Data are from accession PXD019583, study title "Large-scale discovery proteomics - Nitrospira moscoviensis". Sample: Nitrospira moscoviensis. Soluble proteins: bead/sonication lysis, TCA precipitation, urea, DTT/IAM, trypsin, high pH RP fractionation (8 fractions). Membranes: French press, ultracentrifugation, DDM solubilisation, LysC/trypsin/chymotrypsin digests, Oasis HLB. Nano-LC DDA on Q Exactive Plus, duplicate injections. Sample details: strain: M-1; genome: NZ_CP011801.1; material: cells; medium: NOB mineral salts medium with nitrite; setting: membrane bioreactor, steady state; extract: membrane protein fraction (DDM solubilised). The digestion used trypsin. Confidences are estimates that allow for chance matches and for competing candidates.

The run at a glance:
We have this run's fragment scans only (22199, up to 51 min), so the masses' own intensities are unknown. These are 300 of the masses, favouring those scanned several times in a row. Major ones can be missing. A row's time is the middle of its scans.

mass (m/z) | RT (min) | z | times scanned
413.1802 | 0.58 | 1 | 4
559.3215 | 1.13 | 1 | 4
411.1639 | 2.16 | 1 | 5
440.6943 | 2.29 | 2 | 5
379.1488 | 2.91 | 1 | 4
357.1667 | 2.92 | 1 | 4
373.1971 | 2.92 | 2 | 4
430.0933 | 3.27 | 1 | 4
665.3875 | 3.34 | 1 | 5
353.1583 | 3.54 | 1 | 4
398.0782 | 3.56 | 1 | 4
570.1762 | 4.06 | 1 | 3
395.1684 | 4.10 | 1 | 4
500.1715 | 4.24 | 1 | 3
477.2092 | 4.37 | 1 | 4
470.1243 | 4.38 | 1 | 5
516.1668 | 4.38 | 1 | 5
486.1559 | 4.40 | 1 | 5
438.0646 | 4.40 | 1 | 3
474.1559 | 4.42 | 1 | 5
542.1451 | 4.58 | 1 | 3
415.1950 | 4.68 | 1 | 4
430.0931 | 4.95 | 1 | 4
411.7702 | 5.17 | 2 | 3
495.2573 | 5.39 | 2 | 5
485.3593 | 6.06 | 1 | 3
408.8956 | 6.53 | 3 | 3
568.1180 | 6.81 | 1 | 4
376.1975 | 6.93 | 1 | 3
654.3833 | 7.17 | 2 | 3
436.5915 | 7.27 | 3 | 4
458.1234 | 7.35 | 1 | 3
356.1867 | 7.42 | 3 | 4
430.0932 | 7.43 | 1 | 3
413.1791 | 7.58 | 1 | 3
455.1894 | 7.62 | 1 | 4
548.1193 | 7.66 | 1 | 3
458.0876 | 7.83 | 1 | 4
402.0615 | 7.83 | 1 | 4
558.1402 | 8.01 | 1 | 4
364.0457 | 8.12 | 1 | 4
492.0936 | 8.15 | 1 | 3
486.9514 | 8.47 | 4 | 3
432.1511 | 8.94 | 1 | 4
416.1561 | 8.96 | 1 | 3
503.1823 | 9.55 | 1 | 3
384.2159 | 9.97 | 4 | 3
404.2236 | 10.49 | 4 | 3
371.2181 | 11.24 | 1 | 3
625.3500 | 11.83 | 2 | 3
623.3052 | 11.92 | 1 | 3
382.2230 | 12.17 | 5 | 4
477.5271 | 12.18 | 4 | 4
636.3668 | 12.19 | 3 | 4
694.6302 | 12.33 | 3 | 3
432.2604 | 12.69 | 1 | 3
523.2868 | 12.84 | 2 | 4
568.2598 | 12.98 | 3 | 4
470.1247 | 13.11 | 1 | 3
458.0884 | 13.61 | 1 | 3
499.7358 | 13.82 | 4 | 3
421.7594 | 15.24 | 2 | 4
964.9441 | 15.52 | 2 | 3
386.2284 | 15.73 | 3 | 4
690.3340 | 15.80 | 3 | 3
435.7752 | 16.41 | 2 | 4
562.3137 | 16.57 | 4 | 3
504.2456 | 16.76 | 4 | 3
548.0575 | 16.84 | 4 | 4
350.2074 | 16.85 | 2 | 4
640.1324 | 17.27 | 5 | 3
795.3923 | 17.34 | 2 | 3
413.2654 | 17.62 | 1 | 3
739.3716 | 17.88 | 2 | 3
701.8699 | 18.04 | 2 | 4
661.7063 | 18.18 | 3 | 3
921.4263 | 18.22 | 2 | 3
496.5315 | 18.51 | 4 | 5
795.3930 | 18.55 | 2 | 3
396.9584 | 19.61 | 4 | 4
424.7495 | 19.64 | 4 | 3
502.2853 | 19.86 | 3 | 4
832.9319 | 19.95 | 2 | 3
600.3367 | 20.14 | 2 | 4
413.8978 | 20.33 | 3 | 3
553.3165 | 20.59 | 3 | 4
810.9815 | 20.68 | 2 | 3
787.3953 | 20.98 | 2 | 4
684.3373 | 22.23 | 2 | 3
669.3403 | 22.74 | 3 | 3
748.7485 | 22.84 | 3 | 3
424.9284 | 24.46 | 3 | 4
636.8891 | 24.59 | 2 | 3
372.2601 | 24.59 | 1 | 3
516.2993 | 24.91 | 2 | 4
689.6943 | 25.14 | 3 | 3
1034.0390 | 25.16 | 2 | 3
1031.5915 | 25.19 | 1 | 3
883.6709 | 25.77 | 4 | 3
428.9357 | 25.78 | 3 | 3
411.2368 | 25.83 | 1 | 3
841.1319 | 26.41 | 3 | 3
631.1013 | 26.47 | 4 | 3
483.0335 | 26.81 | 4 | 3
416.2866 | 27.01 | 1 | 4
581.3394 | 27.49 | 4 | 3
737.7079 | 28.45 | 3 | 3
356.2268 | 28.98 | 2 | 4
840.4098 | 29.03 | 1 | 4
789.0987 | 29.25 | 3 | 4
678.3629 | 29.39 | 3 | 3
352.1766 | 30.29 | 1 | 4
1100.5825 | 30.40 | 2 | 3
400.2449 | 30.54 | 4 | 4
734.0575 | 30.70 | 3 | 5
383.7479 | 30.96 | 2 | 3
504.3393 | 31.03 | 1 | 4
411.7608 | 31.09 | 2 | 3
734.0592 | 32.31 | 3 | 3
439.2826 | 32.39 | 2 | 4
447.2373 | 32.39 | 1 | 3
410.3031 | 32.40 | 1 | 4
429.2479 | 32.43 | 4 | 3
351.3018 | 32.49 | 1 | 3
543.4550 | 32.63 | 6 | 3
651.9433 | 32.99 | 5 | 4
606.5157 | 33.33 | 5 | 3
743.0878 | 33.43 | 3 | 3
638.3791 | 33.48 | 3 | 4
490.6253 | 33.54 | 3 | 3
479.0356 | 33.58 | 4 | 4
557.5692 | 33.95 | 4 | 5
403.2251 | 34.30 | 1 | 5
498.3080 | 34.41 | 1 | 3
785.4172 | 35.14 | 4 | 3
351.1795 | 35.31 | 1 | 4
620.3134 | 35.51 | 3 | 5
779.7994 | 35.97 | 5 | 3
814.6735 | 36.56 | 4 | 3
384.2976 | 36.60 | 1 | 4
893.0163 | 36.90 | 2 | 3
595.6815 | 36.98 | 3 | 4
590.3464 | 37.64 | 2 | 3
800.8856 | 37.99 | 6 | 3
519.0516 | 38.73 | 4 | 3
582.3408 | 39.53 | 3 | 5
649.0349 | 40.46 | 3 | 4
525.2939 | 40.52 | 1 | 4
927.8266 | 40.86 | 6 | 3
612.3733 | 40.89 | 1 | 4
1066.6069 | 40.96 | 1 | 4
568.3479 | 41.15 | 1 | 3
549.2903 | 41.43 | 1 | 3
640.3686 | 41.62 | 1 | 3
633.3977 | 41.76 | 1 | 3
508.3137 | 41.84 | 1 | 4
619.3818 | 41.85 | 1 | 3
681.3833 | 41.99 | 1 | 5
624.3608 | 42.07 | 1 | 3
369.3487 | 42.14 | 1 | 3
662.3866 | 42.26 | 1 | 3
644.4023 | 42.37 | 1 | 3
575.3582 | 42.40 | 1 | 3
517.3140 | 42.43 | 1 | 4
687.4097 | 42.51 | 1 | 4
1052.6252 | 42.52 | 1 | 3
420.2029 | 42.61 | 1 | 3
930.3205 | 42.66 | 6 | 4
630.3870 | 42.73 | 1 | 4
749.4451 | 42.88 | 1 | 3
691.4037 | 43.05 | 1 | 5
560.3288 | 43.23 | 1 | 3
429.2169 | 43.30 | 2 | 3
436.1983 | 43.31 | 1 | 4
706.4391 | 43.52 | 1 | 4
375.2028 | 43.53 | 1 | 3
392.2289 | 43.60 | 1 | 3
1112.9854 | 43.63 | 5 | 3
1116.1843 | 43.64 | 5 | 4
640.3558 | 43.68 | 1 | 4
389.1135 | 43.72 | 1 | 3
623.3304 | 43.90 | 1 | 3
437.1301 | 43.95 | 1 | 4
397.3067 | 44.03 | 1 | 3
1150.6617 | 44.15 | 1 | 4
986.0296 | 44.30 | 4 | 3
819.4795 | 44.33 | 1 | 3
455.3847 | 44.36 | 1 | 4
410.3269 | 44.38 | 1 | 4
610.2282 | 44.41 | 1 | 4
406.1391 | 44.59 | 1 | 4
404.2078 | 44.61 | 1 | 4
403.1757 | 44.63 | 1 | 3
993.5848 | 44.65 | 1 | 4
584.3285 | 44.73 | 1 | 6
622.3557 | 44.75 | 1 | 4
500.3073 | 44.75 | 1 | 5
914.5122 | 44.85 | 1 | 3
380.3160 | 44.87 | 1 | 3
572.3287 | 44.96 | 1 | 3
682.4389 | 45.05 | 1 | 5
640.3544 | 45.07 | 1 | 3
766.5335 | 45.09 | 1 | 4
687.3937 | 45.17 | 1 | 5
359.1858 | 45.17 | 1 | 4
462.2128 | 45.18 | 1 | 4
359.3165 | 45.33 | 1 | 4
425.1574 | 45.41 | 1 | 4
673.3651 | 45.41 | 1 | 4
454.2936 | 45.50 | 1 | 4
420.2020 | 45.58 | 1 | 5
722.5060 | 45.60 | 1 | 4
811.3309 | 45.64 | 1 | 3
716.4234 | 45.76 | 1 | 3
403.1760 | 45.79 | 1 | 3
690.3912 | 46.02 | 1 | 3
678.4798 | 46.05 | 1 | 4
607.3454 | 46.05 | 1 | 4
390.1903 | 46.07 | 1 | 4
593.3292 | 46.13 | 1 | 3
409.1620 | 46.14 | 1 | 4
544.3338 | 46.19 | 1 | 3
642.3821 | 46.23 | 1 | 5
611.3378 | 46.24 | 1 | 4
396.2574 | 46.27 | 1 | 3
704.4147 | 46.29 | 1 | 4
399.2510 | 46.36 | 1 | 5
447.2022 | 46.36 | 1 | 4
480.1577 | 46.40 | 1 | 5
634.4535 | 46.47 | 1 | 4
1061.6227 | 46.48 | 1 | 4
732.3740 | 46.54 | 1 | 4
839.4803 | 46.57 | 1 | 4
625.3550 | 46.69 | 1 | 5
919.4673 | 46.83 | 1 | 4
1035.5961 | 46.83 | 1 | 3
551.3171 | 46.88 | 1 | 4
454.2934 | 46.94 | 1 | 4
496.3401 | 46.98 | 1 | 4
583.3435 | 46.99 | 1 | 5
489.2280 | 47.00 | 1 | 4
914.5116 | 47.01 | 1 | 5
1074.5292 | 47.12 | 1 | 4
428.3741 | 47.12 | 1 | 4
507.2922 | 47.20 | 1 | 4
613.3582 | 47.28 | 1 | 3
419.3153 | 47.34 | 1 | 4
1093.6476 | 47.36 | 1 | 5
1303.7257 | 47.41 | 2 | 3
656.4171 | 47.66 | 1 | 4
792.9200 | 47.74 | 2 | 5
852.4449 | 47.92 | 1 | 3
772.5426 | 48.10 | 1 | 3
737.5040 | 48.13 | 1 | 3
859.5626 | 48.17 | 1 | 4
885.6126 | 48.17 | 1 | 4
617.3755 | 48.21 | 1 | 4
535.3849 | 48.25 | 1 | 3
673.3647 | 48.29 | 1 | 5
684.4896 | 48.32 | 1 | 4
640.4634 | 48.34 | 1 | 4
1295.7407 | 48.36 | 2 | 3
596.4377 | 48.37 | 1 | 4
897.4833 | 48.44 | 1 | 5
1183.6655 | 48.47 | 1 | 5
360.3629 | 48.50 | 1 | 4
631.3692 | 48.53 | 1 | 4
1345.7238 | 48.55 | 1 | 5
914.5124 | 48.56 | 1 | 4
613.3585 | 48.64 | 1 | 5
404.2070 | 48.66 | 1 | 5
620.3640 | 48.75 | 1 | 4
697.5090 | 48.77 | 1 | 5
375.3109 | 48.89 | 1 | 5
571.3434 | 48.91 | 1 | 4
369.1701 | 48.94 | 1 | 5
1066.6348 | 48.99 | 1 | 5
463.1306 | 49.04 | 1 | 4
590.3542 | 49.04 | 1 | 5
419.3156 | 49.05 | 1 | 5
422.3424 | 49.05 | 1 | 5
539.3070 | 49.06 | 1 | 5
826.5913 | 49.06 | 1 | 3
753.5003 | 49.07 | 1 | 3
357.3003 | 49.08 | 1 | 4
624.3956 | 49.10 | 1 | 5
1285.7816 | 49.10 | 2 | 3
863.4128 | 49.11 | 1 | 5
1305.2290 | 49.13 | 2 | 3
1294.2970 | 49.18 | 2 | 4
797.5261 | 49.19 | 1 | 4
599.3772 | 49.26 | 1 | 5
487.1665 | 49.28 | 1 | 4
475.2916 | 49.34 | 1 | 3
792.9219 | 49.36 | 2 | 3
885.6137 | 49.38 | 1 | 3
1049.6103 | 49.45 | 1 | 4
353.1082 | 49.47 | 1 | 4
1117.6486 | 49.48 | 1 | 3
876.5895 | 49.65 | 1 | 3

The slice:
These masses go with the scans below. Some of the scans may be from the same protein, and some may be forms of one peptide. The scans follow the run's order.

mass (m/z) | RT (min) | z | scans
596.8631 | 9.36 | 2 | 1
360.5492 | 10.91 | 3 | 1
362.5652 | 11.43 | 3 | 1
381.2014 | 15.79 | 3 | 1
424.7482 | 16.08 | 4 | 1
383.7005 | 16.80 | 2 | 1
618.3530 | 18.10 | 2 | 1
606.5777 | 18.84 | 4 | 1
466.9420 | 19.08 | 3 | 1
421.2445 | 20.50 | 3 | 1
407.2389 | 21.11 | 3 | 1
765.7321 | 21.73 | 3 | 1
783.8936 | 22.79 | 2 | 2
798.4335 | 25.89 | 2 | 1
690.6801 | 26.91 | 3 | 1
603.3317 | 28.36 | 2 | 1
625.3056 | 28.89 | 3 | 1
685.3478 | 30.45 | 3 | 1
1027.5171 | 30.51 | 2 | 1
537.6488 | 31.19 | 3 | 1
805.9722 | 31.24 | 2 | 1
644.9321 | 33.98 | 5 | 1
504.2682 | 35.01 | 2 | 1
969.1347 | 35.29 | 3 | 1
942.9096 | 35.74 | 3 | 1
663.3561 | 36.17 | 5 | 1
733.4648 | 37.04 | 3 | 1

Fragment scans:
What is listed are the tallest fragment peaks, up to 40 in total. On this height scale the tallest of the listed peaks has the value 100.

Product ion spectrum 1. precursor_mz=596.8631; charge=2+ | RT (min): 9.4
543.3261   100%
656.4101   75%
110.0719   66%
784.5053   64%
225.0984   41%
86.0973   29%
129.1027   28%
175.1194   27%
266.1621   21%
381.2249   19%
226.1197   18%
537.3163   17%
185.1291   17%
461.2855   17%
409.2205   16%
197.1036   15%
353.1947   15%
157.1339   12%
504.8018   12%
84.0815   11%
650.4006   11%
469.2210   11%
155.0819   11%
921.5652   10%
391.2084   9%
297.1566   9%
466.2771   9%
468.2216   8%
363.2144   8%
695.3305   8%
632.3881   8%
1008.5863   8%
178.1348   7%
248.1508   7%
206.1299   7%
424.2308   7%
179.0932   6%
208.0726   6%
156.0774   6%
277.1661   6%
Hits: {"LASHKLPVATR": "confident, 99%"}
Source protein: Large ribosomal subunit protein uL16 (rplP, A0A0K2G9J2)
Fragment annotation: 175.12: y1, 543.33: y5, 656.41: y6, 784.51: y7, 921.57: y8, 461.29: y8++, 504.80: y9++, 185.13: b2, 409.22: b4, 537.32: b5, 650.40: b6, 391.21: b4-H2O, 632.39: b6-H2O, 157.13: a2, 381.22: a4, 197.10: internal-SH-CO, 225.10: internal-SH, 266.16: internal-HK, 353.19: internal-SHK, 424.23: internal-ASHK, 466.28: internal-SHKL, 84.08: imm K-NH3, 86.10: imm L/I, 110.07: imm H

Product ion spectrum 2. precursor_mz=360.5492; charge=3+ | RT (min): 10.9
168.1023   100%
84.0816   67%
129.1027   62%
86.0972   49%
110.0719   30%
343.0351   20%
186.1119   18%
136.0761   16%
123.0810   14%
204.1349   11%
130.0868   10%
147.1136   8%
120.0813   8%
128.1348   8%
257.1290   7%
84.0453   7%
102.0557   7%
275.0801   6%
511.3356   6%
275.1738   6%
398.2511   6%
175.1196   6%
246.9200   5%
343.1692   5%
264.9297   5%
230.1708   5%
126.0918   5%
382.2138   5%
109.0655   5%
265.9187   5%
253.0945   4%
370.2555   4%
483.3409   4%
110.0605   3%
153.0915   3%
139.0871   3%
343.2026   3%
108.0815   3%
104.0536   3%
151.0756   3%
Hits: {"RGALLHDIGK": "confident, 99%"}
Source protein: Ribonuclease Y (rny, A0A0K2GHX4)
Fragment annotation: 147.11: y1, 204.13: y2, 398.25: b4, 511.34: b5, 382.21: b7++, 129.10: y1-H2O, 130.09: y1-NH3, 370.26: a4, 483.34: a5, 84.08: imm K-NH3, 86.10: imm L/I, 110.07: imm H

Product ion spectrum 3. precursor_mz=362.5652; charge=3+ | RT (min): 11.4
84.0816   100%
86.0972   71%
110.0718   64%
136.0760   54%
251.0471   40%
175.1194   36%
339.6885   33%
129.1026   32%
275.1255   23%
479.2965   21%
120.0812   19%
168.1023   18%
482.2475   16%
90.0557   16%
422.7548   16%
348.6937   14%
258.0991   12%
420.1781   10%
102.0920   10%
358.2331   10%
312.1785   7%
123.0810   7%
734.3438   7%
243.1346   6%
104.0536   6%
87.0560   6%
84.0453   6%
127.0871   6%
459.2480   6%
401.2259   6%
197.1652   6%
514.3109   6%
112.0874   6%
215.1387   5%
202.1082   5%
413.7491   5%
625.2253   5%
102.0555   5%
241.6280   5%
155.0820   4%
Hits: {"KIEALLSRR": "confident, 99%"}
Source protein: Outer membrane lipoprotein BamD-like domain-containing protein (NITMOv2_2231, A0A0K2GDF4)
Fragment annotation: 175.12: y1, 358.23: y6++, 422.75: y7++, 479.30: y8++, 401.23: y3-NH3, 514.31: y4-NH3, 413.75: y7-H2O++, 84.05: imm E-H2O, 84.08: imm K-NH3, 86.10: imm L/I, 102.06: imm E, 112.09: imm R-NH3

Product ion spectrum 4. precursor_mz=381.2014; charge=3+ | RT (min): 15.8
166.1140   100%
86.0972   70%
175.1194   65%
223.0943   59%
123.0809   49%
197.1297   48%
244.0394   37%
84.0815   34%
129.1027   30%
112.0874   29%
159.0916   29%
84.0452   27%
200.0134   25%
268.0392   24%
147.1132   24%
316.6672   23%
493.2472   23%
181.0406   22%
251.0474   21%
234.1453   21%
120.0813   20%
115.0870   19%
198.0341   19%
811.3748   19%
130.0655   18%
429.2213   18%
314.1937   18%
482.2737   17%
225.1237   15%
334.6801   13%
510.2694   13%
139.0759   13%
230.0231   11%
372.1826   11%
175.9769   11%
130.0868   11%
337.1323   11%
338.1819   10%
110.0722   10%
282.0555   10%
Hits: {"(pyro)-QLREWDRR": "confident, 98%"}
Source protein: Adenosylmethionine-8-amino-7-oxononanoate aminotransferase (bioA, A0A0K2GFS8)
Fragment annotation: 175.12: y1, 166.11: y2++, 316.67: y4++, 225.12: b2, 510.27: b4, 811.37: b6, 314.19: y2-NH3, 429.22: y3-NH3, 372.18: y5-H2O++, 84.05: a1, 197.13: a2, 482.27: a4, 86.10: imm L/I, 112.09: imm R-NH3, 159.09: imm W

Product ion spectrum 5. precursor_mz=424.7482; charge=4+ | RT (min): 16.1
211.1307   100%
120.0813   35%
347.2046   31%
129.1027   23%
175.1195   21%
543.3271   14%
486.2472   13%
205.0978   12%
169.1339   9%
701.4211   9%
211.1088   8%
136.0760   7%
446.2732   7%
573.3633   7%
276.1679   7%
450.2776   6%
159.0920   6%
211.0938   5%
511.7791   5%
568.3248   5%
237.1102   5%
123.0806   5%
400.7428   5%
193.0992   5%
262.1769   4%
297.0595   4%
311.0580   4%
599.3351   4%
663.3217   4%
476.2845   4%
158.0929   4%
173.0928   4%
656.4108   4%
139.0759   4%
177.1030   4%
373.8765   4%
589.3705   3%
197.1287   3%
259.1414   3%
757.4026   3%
Against scan 1, this peptide measures about 503.25 Da heavier. Shared peaks include scan 1's y1, y5 and y6.
Hits: {"EAFRLASHKLPVATR": "confident, 99%"}
Source protein: Large ribosomal subunit protein uL16 (rplP, A0A0K2G9J2)
Fragment annotation: 175.12: y1, 276.17: y2, 347.20: y3, 446.27: y4, 543.33: y5, 656.41: y6, 262.18: y7+++, 450.28: y12+++, 158.09: y1-NH3, 259.14: y2-NH3, 486.25: b4-H2O, 599.34: b5-H2O, 757.40: b7-H2O, 511.78: b9-H2O++, 568.32: b10-H2O++, 173.09: a2, 169.13: internal-PV-CO, 197.13: internal-PV, 120.08: imm F

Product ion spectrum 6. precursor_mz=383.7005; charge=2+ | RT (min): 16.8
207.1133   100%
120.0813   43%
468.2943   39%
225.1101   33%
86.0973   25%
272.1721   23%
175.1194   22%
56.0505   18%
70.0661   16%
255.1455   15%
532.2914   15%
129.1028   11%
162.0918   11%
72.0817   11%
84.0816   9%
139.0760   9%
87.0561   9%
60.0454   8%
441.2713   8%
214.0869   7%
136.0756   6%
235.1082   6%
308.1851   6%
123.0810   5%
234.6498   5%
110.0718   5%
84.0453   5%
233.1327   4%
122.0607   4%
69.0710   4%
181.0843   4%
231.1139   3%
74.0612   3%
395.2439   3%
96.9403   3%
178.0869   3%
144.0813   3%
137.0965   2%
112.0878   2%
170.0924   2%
Hits: unassigned

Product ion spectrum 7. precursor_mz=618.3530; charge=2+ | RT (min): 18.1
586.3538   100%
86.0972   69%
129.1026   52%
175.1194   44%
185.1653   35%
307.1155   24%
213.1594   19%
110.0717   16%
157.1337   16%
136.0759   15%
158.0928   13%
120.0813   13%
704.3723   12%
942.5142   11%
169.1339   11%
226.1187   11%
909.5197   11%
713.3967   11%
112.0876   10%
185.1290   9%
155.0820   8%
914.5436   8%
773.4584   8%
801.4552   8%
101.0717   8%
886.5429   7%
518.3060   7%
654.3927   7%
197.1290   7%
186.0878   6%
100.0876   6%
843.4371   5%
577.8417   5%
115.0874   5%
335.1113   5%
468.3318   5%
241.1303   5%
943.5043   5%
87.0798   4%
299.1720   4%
Hits: {"LVVRGEFLM(ox)R": "confident, 99%"}
Source protein: Large ribosomal subunit protein uL16 (rplP, A0A0K2G9J2)
Fragment annotation: 175.12: y1, 213.16: b2, 468.33: b4, 654.39: b6, 801.46: b7, 914.54: b8, 158.09: y1-NH3, 518.31: y4-CH4SO, 704.37: y6-CH4SO, 185.17: a2, 586.35: precursor-CH4SO++, 86.10: imm L/I, 112.09: imm R-NH3, 120.08: imm F

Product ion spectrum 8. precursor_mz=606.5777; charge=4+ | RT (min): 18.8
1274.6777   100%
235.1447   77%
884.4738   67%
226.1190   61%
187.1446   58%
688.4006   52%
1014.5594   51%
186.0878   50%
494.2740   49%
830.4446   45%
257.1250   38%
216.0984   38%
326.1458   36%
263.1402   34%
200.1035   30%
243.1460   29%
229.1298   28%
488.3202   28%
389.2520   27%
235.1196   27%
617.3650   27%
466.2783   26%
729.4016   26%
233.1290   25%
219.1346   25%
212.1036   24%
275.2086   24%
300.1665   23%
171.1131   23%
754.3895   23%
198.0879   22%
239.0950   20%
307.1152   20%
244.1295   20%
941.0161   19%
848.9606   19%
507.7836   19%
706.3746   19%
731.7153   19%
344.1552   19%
Hits: {"AGAGANTIAATIHPYPTQAEVNKK": "fairly confident, 90%"}
Source protein: Putative Mercuric reductase (NITMOv2_1011, A0A0K2G917)
Fragment annotation: 275.21: y2, 389.25: y3, 488.32: y4, 617.37: y5, 688.40: y6, 1014.56: y9, 507.78: y9++, 1274.68: y11, 706.37: y12++, 848.96: y15++, 884.47: y16++, 941.02: y17++, 200.10: b3, 257.13: b4, 229.13: a4, 186.09: internal-GAG, 226.12: internal-AAT-H2O, 244.13: internal-AAT, 344.16: internal-GANT

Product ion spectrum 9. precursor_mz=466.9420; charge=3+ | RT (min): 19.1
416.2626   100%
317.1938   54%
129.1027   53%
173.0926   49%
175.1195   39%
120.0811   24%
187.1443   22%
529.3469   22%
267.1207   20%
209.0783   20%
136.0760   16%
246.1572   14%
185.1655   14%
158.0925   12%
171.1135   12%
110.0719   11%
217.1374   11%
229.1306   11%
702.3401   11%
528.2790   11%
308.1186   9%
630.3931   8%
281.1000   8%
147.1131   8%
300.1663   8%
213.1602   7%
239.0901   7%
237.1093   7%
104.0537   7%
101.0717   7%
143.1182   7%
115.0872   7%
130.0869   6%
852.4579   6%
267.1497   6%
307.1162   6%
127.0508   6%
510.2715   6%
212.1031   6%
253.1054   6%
Hits: {"GNDKILGATIVAAR": "confident, 99%"}
Source protein: Putative Mercuric reductase (NITMOv2_1011, A0A0K2G917)
Fragment annotation: 175.12: y1, 246.16: y2, 317.19: y3, 416.26: y4, 529.35: y5, 630.39: y6, 528.28: b5, 158.09: y1-NH3, 229.13: y2-NH3, 300.17: y3-NH3, 510.27: b5-H2O, 852.46: b9-H2O, 143.12: internal-LG-CO, 171.11: internal-LG, 173.09: internal-AT, 185.17: internal-IV-CO, 213.16: internal-IV

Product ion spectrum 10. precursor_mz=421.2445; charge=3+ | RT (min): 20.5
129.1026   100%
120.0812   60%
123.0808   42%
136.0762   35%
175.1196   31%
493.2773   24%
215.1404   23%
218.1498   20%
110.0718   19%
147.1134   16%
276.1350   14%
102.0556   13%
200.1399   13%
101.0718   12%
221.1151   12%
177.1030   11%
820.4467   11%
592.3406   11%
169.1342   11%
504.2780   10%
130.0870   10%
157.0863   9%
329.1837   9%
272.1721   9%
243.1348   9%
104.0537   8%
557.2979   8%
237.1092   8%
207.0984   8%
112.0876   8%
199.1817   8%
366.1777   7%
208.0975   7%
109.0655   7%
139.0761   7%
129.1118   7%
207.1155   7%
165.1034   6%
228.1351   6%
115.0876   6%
Hits: {"LEAKDLVFQAK": "confident, 99%"}
Source protein: Ribonuclease Y (rny, A0A0K2GHX4)
Fragment annotation: 147.11: y1, 218.15: y2, 493.28: y4, 592.34: y5, 820.45: y7, 243.13: b2, 557.30: b5, 129.10: y1-H2O, 130.09: y1-NH3, 200.14: y2-H2O, 329.18: y3-NH3, 215.14: a2, 101.07: imm Q, 102.06: imm E, 120.08: imm F

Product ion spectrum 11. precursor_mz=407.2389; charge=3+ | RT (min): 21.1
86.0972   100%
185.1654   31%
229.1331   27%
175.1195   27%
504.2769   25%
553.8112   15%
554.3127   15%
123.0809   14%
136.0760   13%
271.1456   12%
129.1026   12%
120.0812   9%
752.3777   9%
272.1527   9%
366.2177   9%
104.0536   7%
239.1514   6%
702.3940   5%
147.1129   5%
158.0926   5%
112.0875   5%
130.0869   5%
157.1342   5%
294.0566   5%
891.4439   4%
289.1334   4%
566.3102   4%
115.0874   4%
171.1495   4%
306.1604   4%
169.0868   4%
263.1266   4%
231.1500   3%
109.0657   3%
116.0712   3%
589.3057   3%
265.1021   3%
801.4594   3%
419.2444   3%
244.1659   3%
Hits: {"LVVRGEFLMR": "confident, 99%"}
Source protein: Large ribosomal subunit protein uL16 (rplP, A0A0K2G9J2)
Fragment annotation: 175.12: y1, 306.16: y2, 419.24: y3, 566.31: y4, 752.38: y6, 504.28: y8++, 553.81: y9++, 801.46: b7, 158.09: y1-NH3, 289.13: y2-NH3, 891.44: y7-NH3, 185.17: a2, 86.10: imm L/I, 104.05: imm M, 112.09: imm R-NH3, 120.08: imm F, 554.31: y9++ isotope

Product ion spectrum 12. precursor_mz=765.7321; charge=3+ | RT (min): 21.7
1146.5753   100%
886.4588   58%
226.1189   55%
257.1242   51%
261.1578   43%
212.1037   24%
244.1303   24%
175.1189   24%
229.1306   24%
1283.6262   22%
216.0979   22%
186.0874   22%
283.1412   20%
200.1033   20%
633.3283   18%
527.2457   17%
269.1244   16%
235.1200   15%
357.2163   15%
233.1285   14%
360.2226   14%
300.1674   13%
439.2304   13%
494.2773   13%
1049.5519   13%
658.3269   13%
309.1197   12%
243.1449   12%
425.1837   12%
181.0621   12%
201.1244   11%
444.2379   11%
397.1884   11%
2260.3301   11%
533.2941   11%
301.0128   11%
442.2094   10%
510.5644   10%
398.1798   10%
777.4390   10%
Compared with scan 8, the neutral mass is about 128.11 Da lighter. Recurring here: scan 8's b3 and b4. Shifted by that mass: that scan's y4 to 360.22 (y3 here), y9 to 886.46 (y8 here), y11 to 1146.58 (y10 here).
Hits: {"AGAGANTIAATIHPYPTQAEVNK": "fairly confident, 90%"}
Source protein: Putative Mercuric reductase (NITMOv2_1011, A0A0K2G917)
Fragment annotation: 261.16: y2, 360.22: y3, 886.46: y8, 1146.58: y10, 1283.63: y11, 200.10: b3, 257.12: b4, 442.21: b6, 243.14: y2-H2O, 244.13: y2-NH3, 633.33: y11-H2O++, 425.18: b6-NH3, 229.13: a4, 186.09: internal-AN, 216.10: internal-NT, 235.12: internal-HP, 398.18: internal-HPY, 527.25: internal-PTQAE

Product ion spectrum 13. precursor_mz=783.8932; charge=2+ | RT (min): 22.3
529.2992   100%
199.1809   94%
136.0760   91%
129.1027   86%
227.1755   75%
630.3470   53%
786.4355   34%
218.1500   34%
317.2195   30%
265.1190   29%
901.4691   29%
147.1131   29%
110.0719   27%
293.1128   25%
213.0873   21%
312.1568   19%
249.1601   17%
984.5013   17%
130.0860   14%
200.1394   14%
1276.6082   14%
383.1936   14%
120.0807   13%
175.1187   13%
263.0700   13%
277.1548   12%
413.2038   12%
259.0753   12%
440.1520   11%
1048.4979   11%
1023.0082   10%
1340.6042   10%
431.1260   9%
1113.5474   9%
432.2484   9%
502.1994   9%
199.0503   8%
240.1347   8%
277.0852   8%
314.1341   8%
Hits: {"ILYEM(ox)DGVTPDVAK": "confident, 99%"}
Source protein: Large ribosomal subunit protein uL16 (rplP, A0A0K2G9J2)
Fragment annotation: 147.11: y1, 218.15: y2, 317.22: y3, 432.25: y4, 529.30: y5, 630.35: y6, 786.44: y8, 901.47: y9, 1048.50: y10, 1340.60: y12, 227.18: b2, 129.10: y1-H2O, 130.09: y1-NH3, 200.14: y2-H2O, 984.50: y10-CH4SO, 1113.55: y11-CH4SO, 1276.61: y12-CH4SO, 199.18: a2, 213.09: internal-PD, 249.16: internal-LY-CO, 259.08: internal-EM(ox)-H2O, 263.07: internal-M(ox)D, 265.12: internal-YE-CO, 277.09: internal-EM(ox), 277.15: internal-LY, 293.11: internal-YE, 312.16: internal-PDV, 314.13: internal-TPD, 383.19: internal-PDVA, 413.20: internal-VTPD, 440.15: internal-YEM(ox), 136.08: imm Y

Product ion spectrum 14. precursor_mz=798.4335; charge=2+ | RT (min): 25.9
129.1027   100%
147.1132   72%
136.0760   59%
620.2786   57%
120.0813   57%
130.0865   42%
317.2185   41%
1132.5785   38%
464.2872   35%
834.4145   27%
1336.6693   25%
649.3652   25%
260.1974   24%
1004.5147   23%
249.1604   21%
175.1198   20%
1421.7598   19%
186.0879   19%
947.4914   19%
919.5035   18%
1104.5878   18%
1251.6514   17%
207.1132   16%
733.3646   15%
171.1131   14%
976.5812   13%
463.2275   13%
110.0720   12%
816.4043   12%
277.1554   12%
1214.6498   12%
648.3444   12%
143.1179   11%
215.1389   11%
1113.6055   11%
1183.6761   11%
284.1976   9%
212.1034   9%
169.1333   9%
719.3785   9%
Hits: {"AYRGGDITLGQFGLK": "confident, 99%"}
Source protein: Large ribosomal subunit protein uL16 (rplP, A0A0K2G9J2)
Fragment annotation: 147.11: y1, 260.20: y2, 317.22: y3, 464.29: y4, 649.37: y6, 976.58: y9, 620.28: b6, 733.36: b7, 834.41: b8, 947.49: b9, 1004.51: b10, 1132.58: b11, 1336.67: b13, 129.10: y1-H2O, 130.09: y1-NH3, 816.40: b8-H2O, 207.11: a2, 919.50: a9, 1104.59: a11, 143.12: internal-LG-CO, 171.11: internal-LG, 186.09: internal-GQ, 215.14: internal-IT, 120.08: imm F, 136.08: imm Y

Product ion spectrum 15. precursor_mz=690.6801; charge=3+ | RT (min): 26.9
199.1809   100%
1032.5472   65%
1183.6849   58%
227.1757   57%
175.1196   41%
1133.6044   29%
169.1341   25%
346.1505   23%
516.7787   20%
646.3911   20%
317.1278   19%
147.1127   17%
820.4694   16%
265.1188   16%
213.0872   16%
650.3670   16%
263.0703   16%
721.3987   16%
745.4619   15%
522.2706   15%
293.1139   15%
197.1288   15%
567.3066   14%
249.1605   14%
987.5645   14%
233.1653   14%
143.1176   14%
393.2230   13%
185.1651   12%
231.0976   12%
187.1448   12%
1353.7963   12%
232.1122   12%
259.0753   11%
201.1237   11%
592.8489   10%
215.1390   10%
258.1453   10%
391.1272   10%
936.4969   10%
Relative to scan 13, this peptide measures about 503.25 Da heavier. The peaks in common include that scan's b2. Moved by the same mass: scan 13's y1 to 650.37 (y5 here), y2 to 721.40 (y6 here), y3 to 820.47 (y7 here), y5 to 1032.55 (y9 here), y6 to 1133.60 (y10 here).
Hits: {"ILYEM(ox)DGVTPDVAKEAFR": "confident, 99%"}
Source protein: Large ribosomal subunit protein uL16 (rplP, A0A0K2G9J2)
Fragment annotation: 175.12: y1, 393.22: y3, 522.27: y4, 650.37: y5, 721.40: y6, 820.47: y7, 1032.55: y9, 516.78: y9++, 1133.60: y10, 567.31: y10++, 227.18: b2, 199.18: a2, 201.12: internal-VT, 213.09: internal-PD, 258.15: internal-KE, 263.07: internal-M(ox)D, 265.12: internal-YE-CO, 293.11: internal-YE

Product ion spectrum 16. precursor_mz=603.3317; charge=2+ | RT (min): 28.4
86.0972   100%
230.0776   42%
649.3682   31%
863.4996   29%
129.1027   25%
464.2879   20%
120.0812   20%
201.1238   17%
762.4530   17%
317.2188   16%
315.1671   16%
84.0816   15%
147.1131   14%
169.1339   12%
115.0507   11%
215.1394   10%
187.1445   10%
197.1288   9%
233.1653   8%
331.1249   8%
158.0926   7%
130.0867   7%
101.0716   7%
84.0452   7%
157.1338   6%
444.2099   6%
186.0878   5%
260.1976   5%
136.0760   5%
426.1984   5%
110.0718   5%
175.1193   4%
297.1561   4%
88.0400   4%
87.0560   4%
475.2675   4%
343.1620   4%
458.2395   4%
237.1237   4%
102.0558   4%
Compared with scan 14, the neutral mass is about 390.20 Da lighter. The peaks in common include that scan's y1, y2, y3, y4 and y6. Moved by the same mass: scan 14's b6 to 230.08 (b3 here), b7 to 343.16 (b4 here), b8 to 444.21 (b5 here).
Hits: {"GGDITLGQFGLK": "confident, 99%"}
Source protein: Large ribosomal subunit protein uL16 (rplP, A0A0K2G9J2)
Fragment annotation: 147.11: y1, 260.20: y2, 317.22: y3, 464.29: y4, 649.37: y6, 762.45: y7, 863.50: y8, 115.05: b2, 230.08: b3, 343.16: b4, 444.21: b5, 129.10: y1-H2O, 130.09: y1-NH3, 426.20: b5-H2O, 87.06: a2, 315.17: a4, 158.09: internal-GQ-CO, 186.09: internal-GQ, 187.14: internal-IT-CO, 197.13: internal-IT-H2O, 215.14: internal-IT, 84.05: imm Q-NH3, 84.08: imm K-NH3, 86.10: imm L/I, 88.04: imm D, 101.07: imm Q, 120.08: imm F

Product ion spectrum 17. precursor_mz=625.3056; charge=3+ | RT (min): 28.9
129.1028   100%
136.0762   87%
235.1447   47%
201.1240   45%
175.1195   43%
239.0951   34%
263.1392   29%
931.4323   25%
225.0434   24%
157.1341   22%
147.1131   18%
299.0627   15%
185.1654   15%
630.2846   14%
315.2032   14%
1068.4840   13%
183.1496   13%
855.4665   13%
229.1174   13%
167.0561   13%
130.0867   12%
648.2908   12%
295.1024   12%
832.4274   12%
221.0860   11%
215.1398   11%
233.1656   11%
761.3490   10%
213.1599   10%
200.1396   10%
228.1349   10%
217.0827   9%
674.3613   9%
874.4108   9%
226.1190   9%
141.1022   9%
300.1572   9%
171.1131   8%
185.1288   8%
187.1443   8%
Hits: {"VYLVEAMHGIMPNEDR": "fairly confident, 90%"}
Source protein: Putative Mercuric reductase (NITMOv2_1011, A0A0K2G917)
Fragment annotation: 175.12: y1, 630.28: y5, 874.41: y7, 931.43: y8, 1068.48: y9, 263.14: b2, 235.14: a2, 300.16: internal-VEA, 136.08: imm Y

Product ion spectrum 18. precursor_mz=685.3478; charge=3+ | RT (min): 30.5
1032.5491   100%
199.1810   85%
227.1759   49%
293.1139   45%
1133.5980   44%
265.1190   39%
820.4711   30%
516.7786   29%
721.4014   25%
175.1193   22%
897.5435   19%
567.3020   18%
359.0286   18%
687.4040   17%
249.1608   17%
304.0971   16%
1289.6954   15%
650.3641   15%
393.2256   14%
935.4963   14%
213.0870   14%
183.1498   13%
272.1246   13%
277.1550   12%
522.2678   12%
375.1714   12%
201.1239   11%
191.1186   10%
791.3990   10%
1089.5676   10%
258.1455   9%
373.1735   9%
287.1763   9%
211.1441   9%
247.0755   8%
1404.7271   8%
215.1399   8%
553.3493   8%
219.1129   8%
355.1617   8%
Relative to scan 15, this peptide measures about 16.00 Da lighter. The peaks in common include that scan's y4, y5, y6, y7, y9, y9++, y10 and y10++.
Hits: {"ILYEMDGVTPDVAKEAFR": "confident, 99%"}
Source protein: Large ribosomal subunit protein uL16 (rplP, A0A0K2G9J2)
Fragment annotation: 175.12: y1, 393.23: y3, 522.27: y4, 650.36: y5, 721.40: y6, 820.47: y7, 935.50: y8, 1032.55: y9, 516.78: y9++, 1133.60: y10, 567.30: y10++, 1289.70: y12, 1404.73: y13, 227.18: b2, 199.18: a2, 191.12: internal-AF-CO, 201.12: internal-VT, 213.09: internal-PD, 219.11: internal-AF, 247.08: internal-MD, 249.16: internal-LY-CO, 258.15: internal-KE, 265.12: internal-YE-CO, 272.12: internal-DGV, 277.16: internal-LY, 293.11: internal-YE, 304.10: internal-MDG, 373.17: internal-DGVT

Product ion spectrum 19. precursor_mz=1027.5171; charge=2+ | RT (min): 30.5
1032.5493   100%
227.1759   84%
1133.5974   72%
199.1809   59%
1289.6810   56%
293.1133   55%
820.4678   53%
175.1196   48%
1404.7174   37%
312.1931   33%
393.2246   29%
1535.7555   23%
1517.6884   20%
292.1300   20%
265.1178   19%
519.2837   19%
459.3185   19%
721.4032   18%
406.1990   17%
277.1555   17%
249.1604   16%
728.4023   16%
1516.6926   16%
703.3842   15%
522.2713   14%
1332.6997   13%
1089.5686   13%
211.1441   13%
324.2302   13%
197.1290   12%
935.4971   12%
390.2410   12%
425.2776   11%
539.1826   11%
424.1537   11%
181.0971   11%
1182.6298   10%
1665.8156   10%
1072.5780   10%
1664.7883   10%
The same neutral mass as scan 18, at another charge and at about the same time. The peaks in common include that scan's y4, y6, y7, y8, y9, y10, y12 and y13.
Hits: {"ILYEMDGVTPDVAKEAFR": "confident, 99%"}
Source protein: Large ribosomal subunit protein uL16 (rplP, A0A0K2G9J2)
Fragment annotation: 175.12: y1, 393.22: y3, 522.27: y4, 721.40: y6, 820.47: y7, 935.50: y8, 1032.55: y9, 1133.60: y10, 1289.68: y12, 1404.72: y13, 1535.76: y14, 1664.79: y15, 227.18: b2, 390.24: b3, 519.28: b4, 703.38: y6-H2O, 199.18: a2, 249.16: internal-LY-CO, 265.12: internal-YE-CO, 277.16: internal-LY, 293.11: internal-YE, 406.20: internal-LYE, 424.15: internal-YEM, 539.18: internal-YEMD

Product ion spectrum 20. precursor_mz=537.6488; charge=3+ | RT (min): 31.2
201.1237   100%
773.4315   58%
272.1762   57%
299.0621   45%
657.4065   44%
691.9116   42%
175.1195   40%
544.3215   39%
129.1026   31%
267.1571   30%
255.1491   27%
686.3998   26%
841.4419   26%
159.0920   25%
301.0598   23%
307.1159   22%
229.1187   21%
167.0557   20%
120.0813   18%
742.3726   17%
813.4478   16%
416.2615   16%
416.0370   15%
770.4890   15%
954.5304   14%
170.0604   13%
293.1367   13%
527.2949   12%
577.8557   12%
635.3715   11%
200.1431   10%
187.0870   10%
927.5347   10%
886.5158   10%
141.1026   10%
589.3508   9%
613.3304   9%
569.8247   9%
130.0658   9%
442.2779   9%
Hits: {"DLLDREVILQQLR": "confident, 99%"}
Source protein: Outer membrane lipoprotein BamD-like domain-containing protein (NITMOv2_2231, A0A0K2GDF4)
Fragment annotation: 175.12: y1, 416.26: y3, 544.32: y4, 657.41: y5, 770.49: y6, 577.86: y9++, 635.37: y10++, 691.91: y11++, 229.12: b2, 613.33: b5, 742.37: b6, 841.44: b7, 954.53: b8, 527.29: y4-NH3, 201.12: a2, 813.45: a7
Looks chimeric with: WISPFGPLR/2 at m/z 536.80, with 442.28: y4, 589.35: y5, 686.40: y6, 773.43: y7, 886.52: y8

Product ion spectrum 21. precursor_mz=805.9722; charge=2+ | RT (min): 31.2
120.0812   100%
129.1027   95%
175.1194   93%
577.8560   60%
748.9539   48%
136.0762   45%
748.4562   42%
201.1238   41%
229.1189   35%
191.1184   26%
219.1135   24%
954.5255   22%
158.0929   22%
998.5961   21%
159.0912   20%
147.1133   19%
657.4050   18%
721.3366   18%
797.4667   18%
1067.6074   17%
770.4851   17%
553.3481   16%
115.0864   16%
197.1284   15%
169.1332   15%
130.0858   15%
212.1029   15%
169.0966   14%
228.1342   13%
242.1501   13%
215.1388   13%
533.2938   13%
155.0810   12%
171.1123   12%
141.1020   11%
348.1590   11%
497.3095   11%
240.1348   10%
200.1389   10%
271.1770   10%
The same neutral mass as scan 20, at another charge and at about the same time. Shared peaks include that scan's b2, b8, y1, y5, y6 and y9++.
Hits: {"DLLDREVILQQLR": "fairly confident, 90%"}
Source protein: Outer membrane lipoprotein BamD-like domain-containing protein (NITMOv2_2231, A0A0K2GDF4)
Fragment annotation: 175.12: y1, 657.41: y5, 770.49: y6, 998.60: y8, 577.86: y9++, 748.46: y12++, 229.12: b2, 954.53: b8, 1067.61: b9, 158.09: y1-NH3, 271.18: y2-NH3, 201.12: a2, 748.95: y12++ isotope

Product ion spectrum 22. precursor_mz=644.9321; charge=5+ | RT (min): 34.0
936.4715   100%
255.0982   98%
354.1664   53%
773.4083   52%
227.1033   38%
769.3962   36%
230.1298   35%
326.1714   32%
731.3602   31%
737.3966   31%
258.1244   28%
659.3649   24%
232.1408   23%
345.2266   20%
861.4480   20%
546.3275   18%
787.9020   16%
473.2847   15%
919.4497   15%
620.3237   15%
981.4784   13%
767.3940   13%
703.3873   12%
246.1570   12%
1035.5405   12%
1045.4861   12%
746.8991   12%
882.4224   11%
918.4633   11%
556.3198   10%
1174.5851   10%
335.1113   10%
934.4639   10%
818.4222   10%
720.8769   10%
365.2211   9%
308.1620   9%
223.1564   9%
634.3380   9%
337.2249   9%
Hits: {"AWADLKQADEFGVHIPPGIKYDFGAVM(ox)AR via the M+2 peak": "fairly confident, 90%"}
Source protein: Putative Mercuric reductase (NITMOv2_1011, A0A0K2G917)
Fragment annotation: 246.16: y2, 620.32: y6, 767.39: y7, 882.42: y8, 1045.49: y9, 720.88: y13++, 769.40: y14++, 258.12: b2, 818.42: y8-CH4SO, 981.48: b9-H2O, 230.13: a2, 365.22: internal-IPPG

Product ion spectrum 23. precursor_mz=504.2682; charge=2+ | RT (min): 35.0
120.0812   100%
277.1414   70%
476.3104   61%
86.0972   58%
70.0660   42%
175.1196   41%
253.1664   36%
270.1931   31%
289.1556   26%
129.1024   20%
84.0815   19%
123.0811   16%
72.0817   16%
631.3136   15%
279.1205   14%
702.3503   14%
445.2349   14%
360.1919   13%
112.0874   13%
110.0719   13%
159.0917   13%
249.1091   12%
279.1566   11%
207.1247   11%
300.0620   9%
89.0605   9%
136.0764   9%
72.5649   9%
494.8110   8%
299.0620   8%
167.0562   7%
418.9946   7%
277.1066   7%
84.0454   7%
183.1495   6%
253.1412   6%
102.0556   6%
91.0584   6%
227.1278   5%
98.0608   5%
Hits: {"(fo)-LFAWMRR": "fairly confident, 90%"}
Source protein: Putative Mercuric reductase (NITMOv2_1011, A0A0K2G917)
Fragment annotation: 175.12: y1, 289.16: b2, 360.19: b3, 445.23: y3-NH3, 631.31: y4-NH3, 702.35: y5-NH3, 86.10: imm L/I, 112.09: imm R-NH3, 120.08: imm F, 159.09: imm W

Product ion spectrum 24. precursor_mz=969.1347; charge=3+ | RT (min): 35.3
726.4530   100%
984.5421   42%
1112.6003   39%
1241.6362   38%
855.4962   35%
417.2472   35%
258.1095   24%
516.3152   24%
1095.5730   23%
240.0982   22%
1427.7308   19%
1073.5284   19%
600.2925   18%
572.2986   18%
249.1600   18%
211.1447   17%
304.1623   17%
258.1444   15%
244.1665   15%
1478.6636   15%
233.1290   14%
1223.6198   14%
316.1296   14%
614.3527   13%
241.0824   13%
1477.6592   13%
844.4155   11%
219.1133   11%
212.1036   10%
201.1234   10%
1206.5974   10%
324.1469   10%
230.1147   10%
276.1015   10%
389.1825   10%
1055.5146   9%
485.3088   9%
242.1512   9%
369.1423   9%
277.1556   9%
Hits: {"YLWHPFTQM(ox)QEWEQEEPLVIER via the M+1 peak": "confident, 99%"}
Source protein: Adenosylmethionine-8-amino-7-oxononanoate aminotransferase (bioA, A0A0K2GFS8)
Fragment annotation: 304.16: y2, 417.25: y3, 516.32: y4, 726.45: y6, 855.50: y7, 984.54: y8, 1112.60: y9, 1241.64: y10, 1427.73: y11, 277.16: b2, 600.29: b4, 844.42: b6, 1073.53: b8, 1477.66: b11, 1095.57: y9-NH3, 1223.62: y10-H2O, 1055.51: b8-H2O, 249.16: a2, 572.30: a4, 211.14: internal-PL, 212.10: internal-TQ-H2O, 230.11: internal-TQ, 240.10: internal-QE-H2O, 258.11: internal-QE, 276.10: internal-QM(ox), 316.13: internal-EW, 324.15: internal-WH, 1478.66: b11 isotope

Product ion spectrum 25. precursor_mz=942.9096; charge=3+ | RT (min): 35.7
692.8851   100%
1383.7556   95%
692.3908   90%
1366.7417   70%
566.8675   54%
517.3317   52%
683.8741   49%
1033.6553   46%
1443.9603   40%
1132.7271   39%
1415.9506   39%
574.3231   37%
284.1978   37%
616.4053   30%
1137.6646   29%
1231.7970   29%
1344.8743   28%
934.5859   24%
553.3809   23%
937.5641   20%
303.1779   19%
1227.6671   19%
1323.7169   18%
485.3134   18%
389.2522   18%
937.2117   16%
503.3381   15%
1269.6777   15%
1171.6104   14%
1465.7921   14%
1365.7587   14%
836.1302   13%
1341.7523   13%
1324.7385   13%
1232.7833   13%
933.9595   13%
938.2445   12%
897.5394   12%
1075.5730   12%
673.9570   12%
Hits: {"GLLIRPLGNVVVLVPPLSVSREELTR": "fairly confident, 90%"}
Source protein: Adenosylmethionine-8-amino-7-oxononanoate aminotransferase (bioA, A0A0K2GFS8)
Fragment annotation: 389.25: y3, 1383.76: y12, 692.39: y12++, 897.54: y16++, 1137.66: y21++, 284.20: b3, 553.38: b5, 934.59: b9, 1033.66: b10, 517.33: b10++, 1132.73: b11, 566.87: b11++, 1231.80: b12, 616.41: b12++, 1344.87: b13, 1443.96: b14, 1269.68: y11-NH3, 1365.76: y12-H2O, 1366.74: y12-NH3, 683.87: y12-NH3++, 1465.79: y13-NH3, 1415.95: a14

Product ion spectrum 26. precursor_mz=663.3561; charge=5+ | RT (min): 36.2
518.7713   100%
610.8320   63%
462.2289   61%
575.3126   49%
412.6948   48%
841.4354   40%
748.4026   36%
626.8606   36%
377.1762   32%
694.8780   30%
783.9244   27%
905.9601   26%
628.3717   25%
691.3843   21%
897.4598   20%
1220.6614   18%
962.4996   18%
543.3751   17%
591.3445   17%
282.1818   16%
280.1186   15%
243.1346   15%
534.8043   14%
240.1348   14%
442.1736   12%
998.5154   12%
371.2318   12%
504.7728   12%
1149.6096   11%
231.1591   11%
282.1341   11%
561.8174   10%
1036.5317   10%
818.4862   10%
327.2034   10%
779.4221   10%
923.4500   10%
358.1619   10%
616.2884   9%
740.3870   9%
Hits: {"DRSWAHAVLIAPALEDANEALTHTADRLVR via the M+1 peak": "confident, 99%"}
Source protein: Outer membrane lipoprotein BamD-like domain-containing protein (NITMOv2_2231, A0A0K2GDF4)
Fragment annotation: 543.38: y4, 534.80: y9++, 591.34: y10++, 626.86: y11++, 691.38: y12++, 748.40: y13++, 783.92: y14++, 841.44: y15++, 905.96: y16++, 962.50: y17++, 616.29: b5, 377.18: b6++, 412.69: b7++, 923.45: b8, 462.23: b8++, 1036.53: b9, 518.77: b9++, 1149.61: b10, 575.31: b10++, 1220.66: b11, 610.83: b11++, 694.88: b13++, 240.13: internal-APA, 243.13: internal-LE, 282.18: internal-IAP, 358.16: internal-LED

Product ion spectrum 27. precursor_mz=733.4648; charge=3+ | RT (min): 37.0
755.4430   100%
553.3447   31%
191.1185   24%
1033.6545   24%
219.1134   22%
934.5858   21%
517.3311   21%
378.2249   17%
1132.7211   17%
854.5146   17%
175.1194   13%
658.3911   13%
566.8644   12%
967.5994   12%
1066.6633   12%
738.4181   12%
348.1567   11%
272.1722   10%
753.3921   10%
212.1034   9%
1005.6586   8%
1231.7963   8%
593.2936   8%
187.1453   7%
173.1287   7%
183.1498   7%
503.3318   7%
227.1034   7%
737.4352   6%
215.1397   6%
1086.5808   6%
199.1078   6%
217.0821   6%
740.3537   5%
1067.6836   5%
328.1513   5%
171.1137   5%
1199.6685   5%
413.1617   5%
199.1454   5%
Compared with scan 25, this peptide measures about 628.33 Da lighter. The peaks in common include that scan's b9, b10, b10++, b11, b11++ and b12. Shifted by that mass, divided by the ion's charge: scan 25's y12++ to 378.22 (y7++ here).
Hits: {"GLLIRPLGNVVVLVPPLSVSR": "fairly confident, 90%"}
Source protein: Adenosylmethionine-8-amino-7-oxononanoate aminotransferase (bioA, A0A0K2GFS8)
Fragment annotation: 175.12: y1, 658.39: y6, 755.44: y7, 378.22: y7++, 854.51: y8, 967.60: y9, 1066.66: y10, 171.11: b2, 934.59: b9, 1033.65: b10, 517.33: b10++, 1132.72: b11, 566.86: b11++, 1231.80: b12, 737.44: y7-H2O, 738.42: y7-NH3, 1005.66: a10, 199.15: internal-VV

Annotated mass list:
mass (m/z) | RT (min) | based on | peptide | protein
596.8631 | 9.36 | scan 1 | LASHKLPVATR | rplP
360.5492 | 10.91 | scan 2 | RGALLHDIGK | rny
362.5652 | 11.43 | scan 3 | KIEALLSRR | Outer membrane lipoprotein BamD-like domain-containing protein (A0A0K2GDF4)
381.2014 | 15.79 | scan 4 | (pyro)-QLREWDRR | bioA
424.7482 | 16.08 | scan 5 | EAFRLASHKLPVATR | rplP
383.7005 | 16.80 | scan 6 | no label | -
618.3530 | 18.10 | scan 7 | LVVRGEFLM(ox)R | rplP
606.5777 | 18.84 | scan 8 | AGAGANTIAATIHPYPTQAEVNKK | Putative Mercuric reductase (A0A0K2G917)
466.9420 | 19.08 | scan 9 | GNDKILGATIVAAR | Putative Mercuric reductase (A0A0K2G917)
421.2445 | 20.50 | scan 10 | LEAKDLVFQAK | rny
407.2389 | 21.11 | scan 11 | LVVRGEFLMR | rplP
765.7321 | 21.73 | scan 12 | AGAGANTIAATIHPYPTQAEVNK | Putative Mercuric reductase (A0A0K2G917)
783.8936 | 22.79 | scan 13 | ILYEM(ox)DGVTPDVAK | rplP
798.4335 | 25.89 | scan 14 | AYRGGDITLGQFGLK | rplP
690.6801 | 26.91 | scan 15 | ILYEM(ox)DGVTPDVAKEAFR | rplP
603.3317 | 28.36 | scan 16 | GGDITLGQFGLK | rplP
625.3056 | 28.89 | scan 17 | VYLVEAMHGIMPNEDR | Putative Mercuric reductase (A0A0K2G917)
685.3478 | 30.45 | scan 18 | ILYEMDGVTPDVAKEAFR | rplP
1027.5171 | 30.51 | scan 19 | ILYEMDGVTPDVAKEAFR | rplP
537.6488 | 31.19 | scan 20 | DLLDREVILQQLR | Outer membrane lipoprotein BamD-like domain-containing protein (A0A0K2GDF4)
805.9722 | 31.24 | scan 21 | DLLDREVILQQLR | Outer membrane lipoprotein BamD-like domain-containing protein (A0A0K2GDF4)
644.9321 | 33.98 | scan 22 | AWADLKQADEFGVHIPPGIKYDFGAVM(ox)AR via the M+2 peak | Putative Mercuric reductase (A0A0K2G917)
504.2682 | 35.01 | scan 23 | (fo)-LFAWMRR | Putative Mercuric reductase (A0A0K2G917)
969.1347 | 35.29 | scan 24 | YLWHPFTQM(ox)QEWEQEEPLVIER via the M+1 peak | bioA
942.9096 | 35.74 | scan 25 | GLLIRPLGNVVVLVPPLSVSREELTR | bioA
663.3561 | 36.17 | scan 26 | DRSWAHAVLIAPALEDANEALTHTADRLVR via the M+1 peak | Outer membrane lipoprotein BamD-like domain-containing protein (A0A0K2GDF4)
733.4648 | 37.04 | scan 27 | GLLIRPLGNVVVLVPPLSVSR | bioA

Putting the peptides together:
- Scans 1, 5, 7, 11, 13, 14, 15, 16, 18 and 19: 7 peptides of Large ribosomal subunit protein uL16 (rplP, A0A0K2G9J2). These scans cover residues 21-35 and 102-140 of its 144 residues.
- Scans 2 and 10: 2 peptides of Ribonuclease Y (rny, A0A0K2GHX4). These scans cover residues 73-83 and 376-385 of its 533 residues.
- Scans 3, 20, 21 and 26: 3 peptides of Outer membrane lipoprotein BamD-like domain-containing protein (NITMOv2_2231, A0A0K2GDF4). These scans cover residues 116-158 and 181-189 of its 254 residues.
- Scans 4, 24, 25 and 27: 4 peptides of Adenosylmethionine-8-amino-7-oxononanoate aminotransferase (bioA, A0A0K2GFS8). These scans cover residues 9-38 and 415-440 of its 455 residues.
- Scans 8, 9, 12, 17, 22 and 23: 6 peptides of Putative Mercuric reductase (NITMOv2_1011, A0A0K2G917). These scans cover residues 91-119, 232-247, 440-453, 467-490 and 511-517 of its 517 residues.